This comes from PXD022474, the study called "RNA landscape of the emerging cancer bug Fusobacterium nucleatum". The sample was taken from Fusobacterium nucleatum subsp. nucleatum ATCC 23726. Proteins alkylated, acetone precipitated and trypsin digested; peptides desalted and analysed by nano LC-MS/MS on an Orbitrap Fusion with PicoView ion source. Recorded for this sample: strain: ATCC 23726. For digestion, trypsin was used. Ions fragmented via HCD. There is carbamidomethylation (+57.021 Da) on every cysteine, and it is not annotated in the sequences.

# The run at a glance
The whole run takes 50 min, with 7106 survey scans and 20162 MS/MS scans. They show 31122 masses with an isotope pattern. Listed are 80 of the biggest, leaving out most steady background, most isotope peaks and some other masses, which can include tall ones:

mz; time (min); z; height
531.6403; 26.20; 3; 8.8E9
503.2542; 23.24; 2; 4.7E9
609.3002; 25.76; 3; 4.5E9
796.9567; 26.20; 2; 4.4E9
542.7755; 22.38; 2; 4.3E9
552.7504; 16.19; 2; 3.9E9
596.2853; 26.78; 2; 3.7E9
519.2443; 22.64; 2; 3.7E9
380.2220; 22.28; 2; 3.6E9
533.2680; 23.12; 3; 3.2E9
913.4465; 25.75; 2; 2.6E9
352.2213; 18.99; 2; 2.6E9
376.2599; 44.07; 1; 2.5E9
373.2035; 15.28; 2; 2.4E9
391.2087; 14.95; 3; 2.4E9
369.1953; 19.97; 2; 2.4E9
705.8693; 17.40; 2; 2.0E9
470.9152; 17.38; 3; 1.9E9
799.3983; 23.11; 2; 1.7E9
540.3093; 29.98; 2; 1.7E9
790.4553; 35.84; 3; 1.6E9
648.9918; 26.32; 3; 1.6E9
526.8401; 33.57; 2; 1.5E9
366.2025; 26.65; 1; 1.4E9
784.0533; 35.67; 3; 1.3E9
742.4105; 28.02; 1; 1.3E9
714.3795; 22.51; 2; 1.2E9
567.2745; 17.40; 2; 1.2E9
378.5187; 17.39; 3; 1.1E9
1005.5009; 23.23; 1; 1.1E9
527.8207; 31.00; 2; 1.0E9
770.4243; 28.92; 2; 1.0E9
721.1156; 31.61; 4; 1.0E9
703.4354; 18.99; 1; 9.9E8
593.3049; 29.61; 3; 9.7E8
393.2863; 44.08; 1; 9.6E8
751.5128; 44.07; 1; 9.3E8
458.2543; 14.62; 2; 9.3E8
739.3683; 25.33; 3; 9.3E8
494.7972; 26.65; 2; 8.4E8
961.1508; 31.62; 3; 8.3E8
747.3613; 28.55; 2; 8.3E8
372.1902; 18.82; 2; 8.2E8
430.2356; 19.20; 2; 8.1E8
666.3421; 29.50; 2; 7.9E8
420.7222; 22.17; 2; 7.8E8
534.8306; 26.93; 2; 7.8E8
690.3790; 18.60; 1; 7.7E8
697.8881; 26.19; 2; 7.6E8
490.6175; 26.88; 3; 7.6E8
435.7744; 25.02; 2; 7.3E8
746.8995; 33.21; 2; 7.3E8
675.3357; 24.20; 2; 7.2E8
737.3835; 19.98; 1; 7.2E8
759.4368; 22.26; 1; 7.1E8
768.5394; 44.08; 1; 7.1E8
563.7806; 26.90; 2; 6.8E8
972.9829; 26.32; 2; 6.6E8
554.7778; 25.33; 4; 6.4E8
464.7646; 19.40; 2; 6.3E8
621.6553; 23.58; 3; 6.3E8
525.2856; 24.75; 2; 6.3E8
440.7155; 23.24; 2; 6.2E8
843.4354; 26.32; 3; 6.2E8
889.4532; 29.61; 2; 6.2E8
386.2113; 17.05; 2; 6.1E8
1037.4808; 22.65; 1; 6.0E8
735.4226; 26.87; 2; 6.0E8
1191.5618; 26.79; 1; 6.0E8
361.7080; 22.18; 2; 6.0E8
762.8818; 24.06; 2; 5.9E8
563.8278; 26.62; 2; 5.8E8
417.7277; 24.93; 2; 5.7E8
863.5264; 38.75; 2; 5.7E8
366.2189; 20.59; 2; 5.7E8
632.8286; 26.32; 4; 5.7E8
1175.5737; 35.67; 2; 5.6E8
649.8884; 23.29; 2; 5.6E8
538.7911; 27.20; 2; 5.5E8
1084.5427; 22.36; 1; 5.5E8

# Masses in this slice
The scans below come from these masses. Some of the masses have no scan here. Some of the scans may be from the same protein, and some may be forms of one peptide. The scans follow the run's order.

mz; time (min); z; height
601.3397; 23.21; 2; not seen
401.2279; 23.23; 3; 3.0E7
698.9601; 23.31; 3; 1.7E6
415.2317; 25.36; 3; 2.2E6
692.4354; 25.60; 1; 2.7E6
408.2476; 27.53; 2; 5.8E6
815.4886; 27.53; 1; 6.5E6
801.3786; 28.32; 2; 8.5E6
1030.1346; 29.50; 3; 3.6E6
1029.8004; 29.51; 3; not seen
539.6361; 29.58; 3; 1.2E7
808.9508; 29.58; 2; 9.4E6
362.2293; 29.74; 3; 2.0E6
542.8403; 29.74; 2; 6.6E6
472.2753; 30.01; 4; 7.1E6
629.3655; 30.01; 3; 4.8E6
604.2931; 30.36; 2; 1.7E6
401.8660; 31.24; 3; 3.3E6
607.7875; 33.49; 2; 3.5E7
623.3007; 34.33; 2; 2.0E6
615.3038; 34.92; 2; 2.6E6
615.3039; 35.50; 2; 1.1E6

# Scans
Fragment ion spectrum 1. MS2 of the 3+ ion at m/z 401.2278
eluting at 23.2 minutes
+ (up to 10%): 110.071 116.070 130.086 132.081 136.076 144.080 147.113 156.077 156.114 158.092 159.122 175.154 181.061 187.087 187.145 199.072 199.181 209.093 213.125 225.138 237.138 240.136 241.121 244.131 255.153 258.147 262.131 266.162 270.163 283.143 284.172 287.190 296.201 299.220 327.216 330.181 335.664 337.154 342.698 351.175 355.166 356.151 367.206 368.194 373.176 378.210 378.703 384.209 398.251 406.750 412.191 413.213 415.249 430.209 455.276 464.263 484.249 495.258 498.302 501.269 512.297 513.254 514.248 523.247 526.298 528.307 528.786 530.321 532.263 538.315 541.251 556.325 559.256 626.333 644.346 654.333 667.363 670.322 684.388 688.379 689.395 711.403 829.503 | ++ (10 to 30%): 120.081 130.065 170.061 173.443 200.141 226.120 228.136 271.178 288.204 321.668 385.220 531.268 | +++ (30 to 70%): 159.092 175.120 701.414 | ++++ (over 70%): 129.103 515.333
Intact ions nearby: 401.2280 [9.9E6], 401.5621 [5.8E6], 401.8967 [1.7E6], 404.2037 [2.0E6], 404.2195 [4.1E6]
Call: KEDKWLNIR
Est. probability: 99%
Protein: ADP-L-glycero-D-manno-heptose-6-epimerase (hldD, Q8RIA5)
Marked peaks: 175.120 y1; 288.204 y2; 515.333 y4; 701.414 y5; 829.503 y6; 258.147 b2; 373.176 b3; 187.087 b3(2+); 501.269 b4; 158.092 y1-NH3; 271.178 y2-NH3; 385.220 y3-NH3; 498.302 y4-NH3; 684.388 y5-NH3; 342.698 y5-NH3(2+); 406.750 y6-NH3(2+); 464.263 y7-NH3(2+); 528.786 y8-NH3(2+); 240.136 b2-H2O; 241.121 b2-NH3; 355.166 b3-H2O; 356.151 b3-NH3; 484.249 b4-NH3; 670.322 b5-NH3; 335.664 b5-NH3(2+); 200.141 internal LN-CO; 228.136 internal LN; 244.131 internal DK; 430.209 internal DKW; 559.256 internal EDKW; 159.092 W immonium
Probably co-isolated: RGIAGTIFVHK [z=3] - 147.113 y1; 284.172 y2; 327.216 b3; 398.251 b4; 455.276 b5; 556.325 b6

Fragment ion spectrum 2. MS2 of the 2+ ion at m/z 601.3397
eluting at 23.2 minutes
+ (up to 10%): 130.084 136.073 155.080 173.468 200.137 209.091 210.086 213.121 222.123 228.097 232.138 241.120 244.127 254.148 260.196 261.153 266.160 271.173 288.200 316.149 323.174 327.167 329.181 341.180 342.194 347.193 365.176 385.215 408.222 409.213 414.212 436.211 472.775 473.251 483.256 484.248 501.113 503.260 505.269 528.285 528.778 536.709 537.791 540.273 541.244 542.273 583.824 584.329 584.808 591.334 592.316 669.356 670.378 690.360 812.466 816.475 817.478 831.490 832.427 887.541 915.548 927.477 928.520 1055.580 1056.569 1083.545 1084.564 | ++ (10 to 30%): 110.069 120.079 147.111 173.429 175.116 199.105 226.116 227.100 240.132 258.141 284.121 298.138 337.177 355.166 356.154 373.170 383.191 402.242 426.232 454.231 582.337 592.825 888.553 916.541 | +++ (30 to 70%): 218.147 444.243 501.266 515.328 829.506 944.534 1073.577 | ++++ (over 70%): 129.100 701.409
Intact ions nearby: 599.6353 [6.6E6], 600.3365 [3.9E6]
The same neutral mass as scan 1, in a different charge state and at about the same time. Shared peaks include that scan's b2, b3, b4, y1, y2, y4, y5 and y6.
Call: KEDKWLNIR
Est. probability: 99%
Protein: ADP-L-glycero-D-manno-heptose-6-epimerase (hldD, Q8RIA5)
Marked peaks: 175.116 y1; 288.200 y2; 402.242 y3; 515.328 y4; 701.409 y5; 829.506 y6; 944.534 y7; 472.775 y7(2+); 1073.577 y8; 258.141 b2; 373.170 b3; 501.266 b4; 271.173 y2-NH3; 385.215 y3-NH3; 812.466 y6-NH3; 1055.580 y8-H2O; 528.285 y8-H2O(2+); 528.778 y8-NH3(2+); 240.132 b2-H2O; 241.120 b2-NH3; 355.166 b3-H2O; 483.256 b4-H2O; 484.248 b4-NH3; 505.269 b8-H2O(2+); 592.825 precursor-NH3(2+); 244.127 internal DK; 414.212 internal WLN

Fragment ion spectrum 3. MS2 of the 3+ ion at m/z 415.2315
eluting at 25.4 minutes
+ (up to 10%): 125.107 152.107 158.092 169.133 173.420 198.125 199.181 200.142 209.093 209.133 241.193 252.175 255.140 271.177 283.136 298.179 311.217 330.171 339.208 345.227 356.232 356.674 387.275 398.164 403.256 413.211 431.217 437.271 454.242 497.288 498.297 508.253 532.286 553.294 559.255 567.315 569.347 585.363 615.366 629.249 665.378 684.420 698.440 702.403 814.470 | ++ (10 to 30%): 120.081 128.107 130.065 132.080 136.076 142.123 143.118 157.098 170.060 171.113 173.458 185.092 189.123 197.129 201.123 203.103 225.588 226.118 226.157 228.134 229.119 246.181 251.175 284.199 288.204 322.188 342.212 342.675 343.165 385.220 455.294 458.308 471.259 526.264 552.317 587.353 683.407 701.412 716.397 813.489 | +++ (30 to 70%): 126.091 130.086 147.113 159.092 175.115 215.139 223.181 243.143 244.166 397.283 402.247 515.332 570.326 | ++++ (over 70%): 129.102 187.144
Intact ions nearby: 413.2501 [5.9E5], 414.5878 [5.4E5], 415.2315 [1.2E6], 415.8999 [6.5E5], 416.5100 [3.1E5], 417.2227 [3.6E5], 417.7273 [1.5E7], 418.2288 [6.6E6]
Call: (+42.01)-KEDKWLNIR
Est. probability: 20%
Competing matches: KEDK(+42.01)WLNIR, 15%; K(+42.01)EDKWLNIR, 10%
Protein: ADP-L-glycero-D-manno-heptose-6-epimerase (hldD, Q8RIA5), if the peptide is right
Marked peaks (first sequence): 288.204 y2; 402.247 y3; 515.332 y4; 701.412 y5; 171.113 b1; 158.092 y1-NH3; 271.177 y2-NH3; 385.220 y3-NH3; 413.211 b6-NH3(2+); 143.118 a1; 159.092 W immonium

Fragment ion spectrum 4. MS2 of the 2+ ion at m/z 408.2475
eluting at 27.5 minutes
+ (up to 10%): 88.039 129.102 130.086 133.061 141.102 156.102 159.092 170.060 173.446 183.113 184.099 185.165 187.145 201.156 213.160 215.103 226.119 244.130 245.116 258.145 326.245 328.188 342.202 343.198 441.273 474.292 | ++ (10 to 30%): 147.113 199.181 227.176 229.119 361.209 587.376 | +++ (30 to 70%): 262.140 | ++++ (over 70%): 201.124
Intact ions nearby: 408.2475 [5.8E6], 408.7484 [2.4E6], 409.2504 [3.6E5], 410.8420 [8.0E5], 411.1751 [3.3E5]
Call: DILIVDK
Est. probability: 98%
Protein: ADP-L-glycero-D-manno-heptose-6-epimerase (hldD, Q8RIA5)
Marked peaks: 147.113 y1; 262.140 y2; 361.209 y3; 474.292 y4; 587.376 y5; 229.119 b2; 342.202 b3; 129.102 y1-H2O; 130.086 y1-NH3; 244.130 y2-H2O; 245.116 y2-NH3; 343.198 y3-H2O; 88.039 a1; 201.124 a2; 185.165 internal IV-CO; 199.181 internal IL-CO; 213.160 internal IV; 215.103 internal VD; 227.176 internal IL; 326.245 internal LIV; 328.188 internal IVD; 441.273 internal LIVD

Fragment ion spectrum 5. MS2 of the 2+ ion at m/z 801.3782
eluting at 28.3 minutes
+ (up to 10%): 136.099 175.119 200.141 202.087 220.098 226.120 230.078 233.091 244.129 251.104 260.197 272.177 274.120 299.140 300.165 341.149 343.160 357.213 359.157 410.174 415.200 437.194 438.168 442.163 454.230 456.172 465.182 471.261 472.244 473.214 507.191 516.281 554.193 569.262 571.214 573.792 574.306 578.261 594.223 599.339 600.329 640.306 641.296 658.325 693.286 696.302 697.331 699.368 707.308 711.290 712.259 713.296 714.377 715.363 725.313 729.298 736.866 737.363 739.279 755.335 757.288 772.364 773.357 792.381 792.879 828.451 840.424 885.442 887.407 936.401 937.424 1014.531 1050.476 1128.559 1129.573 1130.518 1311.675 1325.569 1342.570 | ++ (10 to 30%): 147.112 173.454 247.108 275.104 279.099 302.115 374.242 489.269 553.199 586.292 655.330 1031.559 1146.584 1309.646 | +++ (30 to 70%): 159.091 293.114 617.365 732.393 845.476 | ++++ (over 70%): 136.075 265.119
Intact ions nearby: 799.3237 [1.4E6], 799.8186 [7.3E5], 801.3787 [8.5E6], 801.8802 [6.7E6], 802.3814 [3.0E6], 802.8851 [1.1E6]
Call: EYYDWIDKDNLK
Est. probability: 99%
Protein: ADP-L-glycero-D-manno-heptose-6-epimerase (hldD, Q8RIA5)
Marked peaks: 147.112 y1; 260.197 y2; 374.242 y3; 489.269 y4; 617.365 y5; 732.393 y6; 845.476 y7; 1031.559 y8; 516.281 y8(2+); 1146.584 y9; 573.792 y9(2+); 1309.646 y10; 655.330 y10(2+); 736.866 y11(2+); 293.114 b2; 456.172 b3; 571.214 b4; 757.288 b5; 1342.570 b10; 357.213 y3-NH3; 471.261 y4-H2O; 472.244 y4-NH3; 714.377 y6-H2O; 715.363 y6-NH3; 828.451 y7-NH3; 1014.531 y8-NH3; 275.104 b2-H2O; 438.168 b3-H2O; 553.199 b4-H2O; 739.279 b5-H2O; 265.119 a2; 792.381 precursor-H2O(2+); 230.078 internal DN; 244.129 internal DK; 251.104 internal YD-CO; 274.120 internal DW-CO; 279.099 internal YD; 302.115 internal DW; 343.160 internal DNL; 359.157 internal DKD; 415.200 internal DWI; 442.163 internal YYD; 465.182 internal YDW; 578.261 internal YDWI; 136.075 Y immonium; 159.091 W immonium; 737.363 y11(2+) 13C; 792.879 precursor-H2O(2+) 13C

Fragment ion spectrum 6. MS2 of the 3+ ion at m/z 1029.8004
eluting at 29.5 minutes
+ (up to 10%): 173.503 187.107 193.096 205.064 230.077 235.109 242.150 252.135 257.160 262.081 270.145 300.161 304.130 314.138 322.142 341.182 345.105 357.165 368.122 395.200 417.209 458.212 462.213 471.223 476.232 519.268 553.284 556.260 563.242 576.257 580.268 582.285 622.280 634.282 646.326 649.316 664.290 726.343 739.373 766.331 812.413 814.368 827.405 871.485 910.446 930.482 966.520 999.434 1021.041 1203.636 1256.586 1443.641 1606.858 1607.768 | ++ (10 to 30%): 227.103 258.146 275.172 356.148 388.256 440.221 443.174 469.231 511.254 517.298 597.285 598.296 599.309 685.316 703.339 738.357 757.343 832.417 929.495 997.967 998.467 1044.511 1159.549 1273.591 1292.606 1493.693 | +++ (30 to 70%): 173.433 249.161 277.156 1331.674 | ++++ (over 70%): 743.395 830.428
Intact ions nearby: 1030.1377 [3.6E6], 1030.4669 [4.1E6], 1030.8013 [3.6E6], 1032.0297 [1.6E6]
Call: YIYASSAATYGM(+15.99)GELGYNDDVSPEELQK
Est. probability: 99%
Protein: ADP-L-glycero-D-manno-heptose-6-epimerase (hldD, Q8RIA5)
Marked peaks: 275.172 y2; 388.256 y3; 517.298 y4; 743.395 y6; 830.428 y7; 929.495 y8; 1044.511 y9; 1159.549 y10; 580.268 y10(2+); 1273.591 y11; 1493.693 y13; 277.156 b2; 440.221 b3; 511.254 b4; 598.296 b5; 685.316 b6; 827.405 b8; 257.160 y2-H2O; 258.146 y2-NH3; 812.413 y7-H2O; 1256.586 y11-NH3; 738.357 b7-H2O; 910.446 b9-H2O; 249.161 a2; 187.107 internal VS; 205.064 internal GM(+15.99); 227.103 internal PE; 230.077 internal ND; 235.109 internal YA; 242.150 internal LQ; 304.130 internal YAS-H2O; 314.138 internal SPE; 322.142 internal YAS; 345.105 internal NDD; 356.148 internal PEE; 469.231 internal PEEL; 597.285 internal PEELQ

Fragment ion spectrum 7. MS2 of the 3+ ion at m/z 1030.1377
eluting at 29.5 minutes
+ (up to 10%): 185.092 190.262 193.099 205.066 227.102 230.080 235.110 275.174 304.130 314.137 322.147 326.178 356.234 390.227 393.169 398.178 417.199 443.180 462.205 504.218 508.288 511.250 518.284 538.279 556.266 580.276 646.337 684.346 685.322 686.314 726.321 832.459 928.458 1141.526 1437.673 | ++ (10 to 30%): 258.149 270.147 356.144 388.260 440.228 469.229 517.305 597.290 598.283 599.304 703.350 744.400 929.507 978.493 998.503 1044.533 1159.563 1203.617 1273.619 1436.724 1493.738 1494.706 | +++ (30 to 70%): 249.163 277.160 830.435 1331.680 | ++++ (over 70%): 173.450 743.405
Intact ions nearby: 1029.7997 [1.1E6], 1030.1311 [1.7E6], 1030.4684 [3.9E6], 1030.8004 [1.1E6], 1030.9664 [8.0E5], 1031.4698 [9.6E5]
Call: YIYASSAATYGM(+15.99)GELGYNDDVSPEELQK selected as M+1
Est. probability: 99%
Protein: ADP-L-glycero-D-manno-heptose-6-epimerase (hldD, Q8RIA5)
Marked peaks: 275.174 y2; 388.260 y3; 517.305 y4; 646.337 y5; 743.405 y6; 830.435 y7; 929.507 y8; 1044.533 y9; 1159.563 y10; 580.276 y10(2+); 1273.619 y11; 277.160 b2; 440.228 b3; 511.250 b4; 598.283 b5; 685.322 b6; 928.458 b9; 258.149 y2-NH3; 1141.526 y10-H2O; 249.163 a2; 205.066 internal GM(+15.99); 230.080 internal ND; 235.110 internal YA; 314.137 internal SPE; 443.180 internal SPEE

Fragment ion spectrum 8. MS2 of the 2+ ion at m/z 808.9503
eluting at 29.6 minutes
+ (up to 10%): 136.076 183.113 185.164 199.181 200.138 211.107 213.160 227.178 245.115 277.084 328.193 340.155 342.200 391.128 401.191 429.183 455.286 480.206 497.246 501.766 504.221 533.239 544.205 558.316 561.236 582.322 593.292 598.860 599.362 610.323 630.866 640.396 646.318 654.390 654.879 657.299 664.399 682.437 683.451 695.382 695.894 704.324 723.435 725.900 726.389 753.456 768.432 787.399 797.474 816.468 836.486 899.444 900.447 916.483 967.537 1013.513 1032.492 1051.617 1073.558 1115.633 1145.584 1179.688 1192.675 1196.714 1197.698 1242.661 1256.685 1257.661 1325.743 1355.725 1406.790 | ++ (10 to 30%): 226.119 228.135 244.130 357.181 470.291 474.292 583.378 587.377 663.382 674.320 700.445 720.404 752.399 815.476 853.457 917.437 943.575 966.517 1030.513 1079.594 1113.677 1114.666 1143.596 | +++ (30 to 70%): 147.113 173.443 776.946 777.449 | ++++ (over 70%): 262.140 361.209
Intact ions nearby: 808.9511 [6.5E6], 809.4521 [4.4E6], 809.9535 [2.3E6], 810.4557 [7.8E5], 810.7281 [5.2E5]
Compared with scan 4, this peptide measures about 801.41 Da heavier. Shared peaks include scan 4's y1, y2, y3, y4 and y5. Moved by the same mass: scan 4's b2 to 1030.513 (b9 here), b3 to 1143.596 (b10 here).
Call: LNEM(+15.99)GIKDILIVDK
Est. probability: 99%
Protein: ADP-L-glycero-D-manno-heptose-6-epimerase (hldD, Q8RIA5)
Marked peaks: 147.113 y1; 262.140 y2; 361.209 y3; 474.292 y4; 587.377 y5; 815.476 y7; 943.575 y8; 1113.677 y10; 630.866 y11(2+); 695.382 y12(2+); 752.399 y13(2+); 228.135 b2; 357.181 b3; 504.221 b4; 561.236 b5; 674.320 b6; 917.437 b8; 1030.513 b9; 1143.596 b10; 1256.685 b11; 244.130 y2-H2O; 245.115 y2-NH3; 682.437 y6-H2O; 797.474 y7-H2O; 663.382 y12-CH4SO(2+); 720.404 y13-CH4SO(2+); 211.107 b2-NH3; 340.155 b3-NH3; 544.205 b5-NH3; 610.323 b6-CH4SO; 657.299 b6-NH3; 899.444 b8-H2O; 1013.513 b9-NH3; 1406.790 b13-CH4SO; 200.138 a2; 533.239 a5; 646.318 a6; 776.946 precursor-CH4SO(2+); 185.164 internal IV-CO; 199.181 internal IL-CO; 213.160 internal IV; 227.178 internal IL; 277.084 internal EM(+15.99); 342.200 internal DIL; 391.128 internal NEM(+15.99); 455.286 internal DILI; 777.449 precursor-CH4SO(2+) 13C

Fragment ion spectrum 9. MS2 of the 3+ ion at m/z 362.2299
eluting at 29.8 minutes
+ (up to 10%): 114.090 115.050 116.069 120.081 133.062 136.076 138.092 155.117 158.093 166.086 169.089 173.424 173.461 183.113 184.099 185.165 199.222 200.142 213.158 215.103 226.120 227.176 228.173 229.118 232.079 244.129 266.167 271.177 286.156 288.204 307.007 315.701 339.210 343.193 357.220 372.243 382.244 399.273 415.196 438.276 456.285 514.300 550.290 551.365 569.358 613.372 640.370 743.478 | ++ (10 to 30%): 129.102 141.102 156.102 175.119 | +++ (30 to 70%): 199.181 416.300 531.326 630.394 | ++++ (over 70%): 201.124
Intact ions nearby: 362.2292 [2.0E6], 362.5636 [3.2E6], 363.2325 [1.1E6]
Against scan 4, this peptide measures about 269.19 Da heavier. The peaks in common include that scan's b2. Moved by the same mass: scan 4's y1 to 416.300 (y3 here), y2 to 531.326 (y4 here), y3 to 630.394 (y5 here), y4 to 743.478 (y6 here).
Call: DILIVDKLR
Est. probability: 99%
Protein: ADP-L-glycero-D-manno-heptose-6-epimerase (hldD, Q8RIA5)
Marked peaks: 175.119 y1; 288.204 y2; 416.300 y3; 531.326 y4; 266.167 y4(2+); 630.394 y5; 315.701 y5(2+); 743.478 y6; 372.243 y6(2+); 229.118 b2; 158.093 y1-NH3; 271.177 y2-NH3; 399.273 y3-NH3; 200.142 y3-NH3(2+); 514.300 y4-NH3; 613.372 y5-NH3; 201.124 a2; 199.181 internal IL-CO; 215.103 internal VD; 227.176 internal IL; 244.129 internal DK; 456.285 internal IVDK

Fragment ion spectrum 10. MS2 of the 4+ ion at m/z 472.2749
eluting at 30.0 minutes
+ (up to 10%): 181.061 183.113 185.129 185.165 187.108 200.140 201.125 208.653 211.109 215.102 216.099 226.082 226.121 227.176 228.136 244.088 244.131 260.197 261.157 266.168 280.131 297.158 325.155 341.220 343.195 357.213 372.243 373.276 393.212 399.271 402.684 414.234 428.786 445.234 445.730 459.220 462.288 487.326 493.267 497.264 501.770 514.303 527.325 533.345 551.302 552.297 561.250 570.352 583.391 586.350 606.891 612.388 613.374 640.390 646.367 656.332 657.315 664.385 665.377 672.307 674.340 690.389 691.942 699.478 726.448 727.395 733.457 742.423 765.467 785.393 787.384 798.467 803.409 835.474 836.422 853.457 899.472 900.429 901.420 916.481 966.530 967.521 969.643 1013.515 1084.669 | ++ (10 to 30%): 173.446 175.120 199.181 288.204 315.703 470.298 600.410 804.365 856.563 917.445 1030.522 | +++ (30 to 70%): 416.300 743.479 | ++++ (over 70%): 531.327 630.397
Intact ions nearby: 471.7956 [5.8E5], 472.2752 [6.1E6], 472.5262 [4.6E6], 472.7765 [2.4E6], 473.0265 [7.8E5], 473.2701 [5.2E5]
Relative to scan 8, this peptide measures about 269.18 Da heavier. The peaks in common include that scan's b2, b8 and b9. Shifted by that mass: that scan's y1 to 416.300 (y3 here), y2 to 531.327 (y4 here), y3 to 630.397 (y5 here), y4 to 743.479 (y6 here), y5 to 856.563 (y7 here).
Call: LNEM(+15.99)GIKDILIVDKLR
Est. probability: 99%
Protein: ADP-L-glycero-D-manno-heptose-6-epimerase (hldD, Q8RIA5)
Marked peaks: 175.120 y1; 288.204 y2; 416.300 y3; 208.653 y3(2+); 531.327 y4; 266.168 y4(2+); 630.397 y5; 315.703 y5(2+); 743.479 y6; 372.243 y6(2+); 856.563 y7; 428.786 y7(2+); 969.643 y8; 1084.669 y9; 606.891 y10(2+); 691.942 y12(2+); 765.467 y13(2+); 228.136 b2; 917.445 b8; 459.220 b8(2+); 1030.522 b9; 399.271 y3-NH3; 514.303 y4-NH3; 612.388 y5-H2O; 613.374 y5-NH3; 726.448 y6-NH3; 733.457 y13-CH4SO(2+); 211.109 b2-NH3; 785.393 b7-NH3; 900.429 b8-NH3; 966.530 b9-CH4SO; 727.395 b13-NH3(2+); 200.140 a2; 187.108 internal VD-CO; 199.181 internal IL-CO; 215.102 internal VD; 227.176 internal IL; 244.131 internal KD; 357.213 internal IKD; 414.234 internal GIKD; 470.298 internal IKDI

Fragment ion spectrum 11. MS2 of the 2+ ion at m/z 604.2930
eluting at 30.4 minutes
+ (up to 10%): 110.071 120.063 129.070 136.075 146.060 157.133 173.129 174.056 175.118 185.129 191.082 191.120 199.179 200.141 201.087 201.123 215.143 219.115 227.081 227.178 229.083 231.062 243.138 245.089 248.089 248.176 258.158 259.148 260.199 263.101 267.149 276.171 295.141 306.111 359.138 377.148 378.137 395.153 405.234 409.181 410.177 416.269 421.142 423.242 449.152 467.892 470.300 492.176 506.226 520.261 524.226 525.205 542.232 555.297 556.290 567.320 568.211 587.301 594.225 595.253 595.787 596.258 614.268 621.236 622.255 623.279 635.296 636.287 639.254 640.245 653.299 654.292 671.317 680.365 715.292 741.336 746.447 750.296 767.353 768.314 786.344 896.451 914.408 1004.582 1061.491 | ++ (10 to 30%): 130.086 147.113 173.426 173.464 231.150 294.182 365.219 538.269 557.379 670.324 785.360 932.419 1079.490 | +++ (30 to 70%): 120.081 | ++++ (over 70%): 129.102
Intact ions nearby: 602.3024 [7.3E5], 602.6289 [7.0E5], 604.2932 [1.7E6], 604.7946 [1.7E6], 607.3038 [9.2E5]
Call: KFFDDW(+3.99)AFK
Est. probability: 90%
Protein: ADP-L-glycero-D-manno-heptose-6-epimerase (hldD, Q8RIA5)
Marked peaks: 147.113 y1; 294.182 y2; 365.219 y3; 555.297 y4; 670.324 y5; 785.360 y6; 932.419 y7; 1079.490 y8; 276.171 b2; 423.242 b3; 538.269 b4; 653.299 b5; 914.408 b7; 1061.491 b8; 129.102 y1-H2O; 130.086 y1-NH3; 768.314 y6-NH3; 258.158 b2-H2O; 259.148 b2-NH3; 405.234 b3-H2O; 520.261 b4-H2O; 248.176 a2; 595.787 precursor-NH3(2+); 377.148 internal DW(+3.99)A; 410.177 internal FFD; 492.176 internal DDW(+3.99)A; 525.205 internal FFDD; 568.211 internal FDDW(+3.99); 120.081 F immonium

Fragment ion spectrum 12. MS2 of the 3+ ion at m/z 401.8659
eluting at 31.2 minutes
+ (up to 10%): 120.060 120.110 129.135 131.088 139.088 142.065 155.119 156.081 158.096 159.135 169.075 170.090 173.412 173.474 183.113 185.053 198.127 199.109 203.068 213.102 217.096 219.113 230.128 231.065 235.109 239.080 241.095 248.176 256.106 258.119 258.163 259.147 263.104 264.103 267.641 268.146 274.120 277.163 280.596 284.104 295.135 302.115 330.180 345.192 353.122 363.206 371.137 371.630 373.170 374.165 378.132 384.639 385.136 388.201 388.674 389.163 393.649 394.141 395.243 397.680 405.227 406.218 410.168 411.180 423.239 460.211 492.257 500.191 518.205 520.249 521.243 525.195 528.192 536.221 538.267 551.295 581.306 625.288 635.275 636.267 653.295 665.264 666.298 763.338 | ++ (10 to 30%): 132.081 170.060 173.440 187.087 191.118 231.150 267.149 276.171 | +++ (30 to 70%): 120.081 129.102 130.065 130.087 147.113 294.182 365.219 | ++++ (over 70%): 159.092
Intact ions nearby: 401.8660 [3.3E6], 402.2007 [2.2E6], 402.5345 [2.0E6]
Relative to scan 11, the neutral mass is about 4.00 Da lighter. Recurring here: that scan's b2, b3, b4, b5, y1, y2 and y3. Shifted by that mass: scan 11's y4 to 551.295.
Call: KFFDDWAFK
Est. probability: 99%
Protein: ADP-L-glycero-D-manno-heptose-6-epimerase (hldD, Q8RIA5)
Marked peaks: 147.113 y1; 294.182 y2; 365.219 y3; 183.113 y3(2+); 551.295 y4; 276.171 b2; 423.239 b3; 538.267 b4; 653.295 b5; 129.102 y1-H2O; 130.087 y1-NH3; 267.641 y4-NH3(2+); 763.338 y6-H2O; 258.163 b2-H2O; 259.147 b2-NH3; 405.227 b3-H2O; 521.243 b4-NH3; 636.267 b5-NH3; 248.176 a2; 395.243 a3; 191.118 internal AF-CO; 219.113 internal AF; 235.109 internal FD-CO; 263.104 internal FD; 274.120 internal DW-CO; 302.115 internal DW; 378.132 internal FDD; 410.168 internal FFD; 525.195 internal FFDD; 120.081 F immonium; 159.092 W immonium; 131.088 y1-NH3 13C

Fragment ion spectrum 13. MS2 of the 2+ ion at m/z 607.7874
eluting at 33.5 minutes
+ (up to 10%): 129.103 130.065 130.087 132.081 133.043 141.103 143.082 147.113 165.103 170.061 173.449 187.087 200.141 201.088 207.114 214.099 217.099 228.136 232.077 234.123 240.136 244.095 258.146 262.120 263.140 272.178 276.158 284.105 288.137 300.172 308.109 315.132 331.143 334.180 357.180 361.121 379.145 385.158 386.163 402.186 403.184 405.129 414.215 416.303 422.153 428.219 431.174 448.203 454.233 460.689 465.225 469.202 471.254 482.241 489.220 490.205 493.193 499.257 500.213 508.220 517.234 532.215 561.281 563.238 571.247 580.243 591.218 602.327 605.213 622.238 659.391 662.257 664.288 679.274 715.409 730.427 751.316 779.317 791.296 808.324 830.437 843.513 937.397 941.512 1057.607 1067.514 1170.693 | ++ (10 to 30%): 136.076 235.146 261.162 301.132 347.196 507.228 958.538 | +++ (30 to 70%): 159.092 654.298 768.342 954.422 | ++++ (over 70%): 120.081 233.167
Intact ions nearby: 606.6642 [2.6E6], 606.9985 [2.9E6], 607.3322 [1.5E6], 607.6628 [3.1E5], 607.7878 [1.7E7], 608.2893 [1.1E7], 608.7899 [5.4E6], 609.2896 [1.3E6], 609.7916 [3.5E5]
Call: FLWNFCAEK
Est. probability: 99%
Protein: ADP-L-glycero-D-manno-heptose-6-epimerase (hldD, Q8RIA5)
Marked peaks: 147.113 y1; 276.158 y2; 347.196 y3; 507.228 y4; 654.298 y5; 768.342 y6; 954.422 y7; 1067.514 y8; 261.162 b2; 561.281 b4; 129.103 y1-H2O; 130.087 y1-NH3; 258.146 y2-H2O; 489.220 y4-H2O; 490.205 y4-NH3; 751.316 y6-NH3; 937.397 y7-NH3; 469.202 y7-NH3(2+); 233.167 a2; 201.088 internal AE; 232.077 internal CA; 234.123 internal NF-CO; 262.120 internal NF; 272.178 internal LW-CO; 300.172 internal LW; 301.132 internal WN; 308.109 internal FC; 361.121 internal CAE; 379.145 internal FCA; 414.215 internal LWN; 422.153 internal NFC; 448.203 internal WNF; 493.193 internal NFCA; 120.081 F immonium; 133.043 C(cam) immonium; 159.092 W immonium

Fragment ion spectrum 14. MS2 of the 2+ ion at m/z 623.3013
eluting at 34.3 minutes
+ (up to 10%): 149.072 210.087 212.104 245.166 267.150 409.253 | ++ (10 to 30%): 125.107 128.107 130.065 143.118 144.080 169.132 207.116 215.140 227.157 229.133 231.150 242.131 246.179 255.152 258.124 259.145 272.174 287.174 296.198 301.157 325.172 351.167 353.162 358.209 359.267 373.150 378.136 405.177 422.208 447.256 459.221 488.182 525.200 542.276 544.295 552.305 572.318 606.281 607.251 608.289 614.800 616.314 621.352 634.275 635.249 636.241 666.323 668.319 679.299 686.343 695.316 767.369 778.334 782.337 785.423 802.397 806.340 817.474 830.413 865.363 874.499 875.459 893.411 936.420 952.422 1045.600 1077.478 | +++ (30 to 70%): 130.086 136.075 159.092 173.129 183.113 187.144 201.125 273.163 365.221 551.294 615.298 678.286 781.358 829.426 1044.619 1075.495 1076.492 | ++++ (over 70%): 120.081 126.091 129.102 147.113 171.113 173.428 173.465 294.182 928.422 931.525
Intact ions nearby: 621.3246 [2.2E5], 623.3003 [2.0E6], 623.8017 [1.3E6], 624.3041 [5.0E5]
Compared with scan 12, this peptide measures about 42.01 Da heavier. Recurring here: scan 12's y1, y2, y3 and y4. Shifted by that mass: scan 12's b5 to 695.316.
Call: (+42.01)-KFFDDWAFK
Est. probability: 90%
Protein: ADP-L-glycero-D-manno-heptose-6-epimerase (hldD, Q8RIA5)
Marked peaks: 147.113 y1; 294.182 y2; 365.221 y3; 551.294 y4; 666.323 y5; 781.358 y6; 928.422 y7; 1075.495 y8; 171.113 b1; 695.316 b5; 952.422 b7; 129.102 y1-H2O; 130.086 y1-NH3; 301.157 b2-NH3; 678.286 b5-NH3; 143.118 a1; 373.150 internal DWA; 488.182 internal DDWA; 525.200 internal FFDD; 120.081 F immonium; 159.092 W immonium; 1076.492 y8 13C

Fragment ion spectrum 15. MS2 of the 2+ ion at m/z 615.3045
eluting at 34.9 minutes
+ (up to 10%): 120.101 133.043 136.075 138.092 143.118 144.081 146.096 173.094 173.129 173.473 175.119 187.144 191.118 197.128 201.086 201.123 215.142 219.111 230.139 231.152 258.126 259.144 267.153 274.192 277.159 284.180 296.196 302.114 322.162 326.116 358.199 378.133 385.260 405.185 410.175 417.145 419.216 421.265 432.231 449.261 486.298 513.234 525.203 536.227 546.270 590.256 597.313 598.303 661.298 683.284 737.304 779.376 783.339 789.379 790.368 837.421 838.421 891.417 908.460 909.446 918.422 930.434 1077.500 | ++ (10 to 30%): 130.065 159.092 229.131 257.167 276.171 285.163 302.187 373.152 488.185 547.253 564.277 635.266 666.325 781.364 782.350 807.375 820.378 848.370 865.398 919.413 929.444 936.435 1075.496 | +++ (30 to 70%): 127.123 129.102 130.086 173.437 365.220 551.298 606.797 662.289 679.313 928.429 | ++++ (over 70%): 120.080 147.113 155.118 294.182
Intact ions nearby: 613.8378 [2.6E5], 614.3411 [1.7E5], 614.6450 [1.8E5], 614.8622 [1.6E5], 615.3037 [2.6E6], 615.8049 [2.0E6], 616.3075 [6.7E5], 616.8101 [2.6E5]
Relative to scan 12, the neutral mass is about 26.02 Da heavier. The peaks in common include that scan's y1, y2, y3 and y4. Shifted by that mass: that scan's b2 to 302.187, b3 to 449.261, b4 to 564.277, b5 to 679.313.
Call: (+26.02)-KFFDDWAFK
Est. probability: 90%
Protein: ADP-L-glycero-D-manno-heptose-6-epimerase (hldD, Q8RIA5)
Marked peaks: 147.113 y1; 294.182 y2; 365.220 y3; 551.298 y4; 666.325 y5; 781.364 y6; 928.429 y7; 1075.496 y8; 155.118 b1; 302.187 b2; 449.261 b3; 564.277 b4; 679.313 b5; 865.398 b6; 936.435 b7; 129.102 y1-H2O; 130.086 y1-NH3; 276.171 y2-H2O; 277.159 y2-NH3; 284.180 b2-H2O; 285.163 b2-NH3; 432.231 b3-NH3; 546.270 b4-H2O; 547.253 b4-NH3; 661.298 b5-H2O; 662.289 b5-NH3; 848.370 b6-NH3; 918.422 b7-H2O; 919.413 b7-NH3; 127.123 a1; 274.192 a2; 421.265 a3; 606.797 precursor-NH3(2+); 258.126 internal WA; 302.114 internal DW; 373.152 internal DWA; 378.133 internal FDD; 410.175 internal FFD; 417.145 internal DDW; 525.203 internal FFDD; 120.080 F immonium; 159.092 W immonium

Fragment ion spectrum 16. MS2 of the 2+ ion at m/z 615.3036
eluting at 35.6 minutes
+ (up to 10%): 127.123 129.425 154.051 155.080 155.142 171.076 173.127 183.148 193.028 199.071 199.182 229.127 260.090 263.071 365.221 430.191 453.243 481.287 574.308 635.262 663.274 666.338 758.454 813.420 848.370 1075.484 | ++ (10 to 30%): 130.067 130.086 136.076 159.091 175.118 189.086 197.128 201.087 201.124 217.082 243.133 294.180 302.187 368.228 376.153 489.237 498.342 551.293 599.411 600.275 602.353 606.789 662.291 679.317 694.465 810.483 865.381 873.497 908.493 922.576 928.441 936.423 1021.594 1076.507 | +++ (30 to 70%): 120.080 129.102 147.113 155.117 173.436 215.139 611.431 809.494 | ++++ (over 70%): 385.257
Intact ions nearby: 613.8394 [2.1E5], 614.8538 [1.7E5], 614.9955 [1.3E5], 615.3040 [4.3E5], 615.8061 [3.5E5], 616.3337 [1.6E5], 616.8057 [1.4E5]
Same precursor as scan 15. Shared peaks include that scan's b5, b6, b7, y1, y2, y3, y4 and y8.
Call: (+26.02)-KFFDDWAFK
Est. probability: 90%
Protein: ADP-L-glycero-D-manno-heptose-6-epimerase (hldD, Q8RIA5)
Marked peaks: 147.113 y1; 294.180 y2; 365.221 y3; 551.293 y4; 1075.484 y8; 155.117 b1; 302.187 b2; 679.317 b5; 865.381 b6; 936.423 b7; 129.102 y1-H2O; 130.086 y1-NH3; 662.291 b5-NH3; 848.370 b6-NH3; 127.123 a1; 606.789 precursor-NH3(2+); 120.080 F immonium; 159.091 W immonium

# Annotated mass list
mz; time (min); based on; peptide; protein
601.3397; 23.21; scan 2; KEDKWLNIR; hldD
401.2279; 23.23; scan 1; KEDKWLNIR; hldD
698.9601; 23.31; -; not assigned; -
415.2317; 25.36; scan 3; (+42.01)-KEDKWLNIR (only a guess); hldD, if the peptide is right
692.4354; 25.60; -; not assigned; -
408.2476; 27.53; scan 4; DILIVDK; hldD
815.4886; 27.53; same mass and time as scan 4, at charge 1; DILIVDK; hldD
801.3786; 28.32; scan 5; EYYDWIDKDNLK; hldD
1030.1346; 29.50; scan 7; YIYASSAATYGM(+15.99)GELGYNDDVSPEELQK selected as M+1; hldD
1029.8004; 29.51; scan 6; YIYASSAATYGM(+15.99)GELGYNDDVSPEELQK; hldD
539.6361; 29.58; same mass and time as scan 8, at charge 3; LNEM(+15.99)GIKDILIVDK; hldD
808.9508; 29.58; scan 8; LNEM(+15.99)GIKDILIVDK; hldD
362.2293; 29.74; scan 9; DILIVDKLR; hldD
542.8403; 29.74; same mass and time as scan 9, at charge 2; DILIVDKLR; hldD
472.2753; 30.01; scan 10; LNEM(+15.99)GIKDILIVDKLR; hldD
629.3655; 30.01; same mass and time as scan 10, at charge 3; LNEM(+15.99)GIKDILIVDKLR; hldD
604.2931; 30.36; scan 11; KFFDDW(+3.99)AFK; hldD
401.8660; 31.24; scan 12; KFFDDWAFK; hldD
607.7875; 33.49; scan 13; FLWNFCAEK; hldD
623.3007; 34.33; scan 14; (+42.01)-KFFDDWAFK; hldD
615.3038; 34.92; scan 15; (+26.02)-KFFDDWAFK; hldD
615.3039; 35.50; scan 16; (+26.02)-KFFDDWAFK; hldD

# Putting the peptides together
- Scans 1, 2, 4, 5, 6, 7, 8, 9, 10, 11, 12, 13, 14, 15 and 16: 9 peptides of ADP-L-glycero-D-manno-heptose-6-epimerase (hldD, Q8RIA5). These scans cover residues 19-43, 46-57, 99-107, 111-138 and 150-158 of its 332 residues. Scan 3 may belong here too.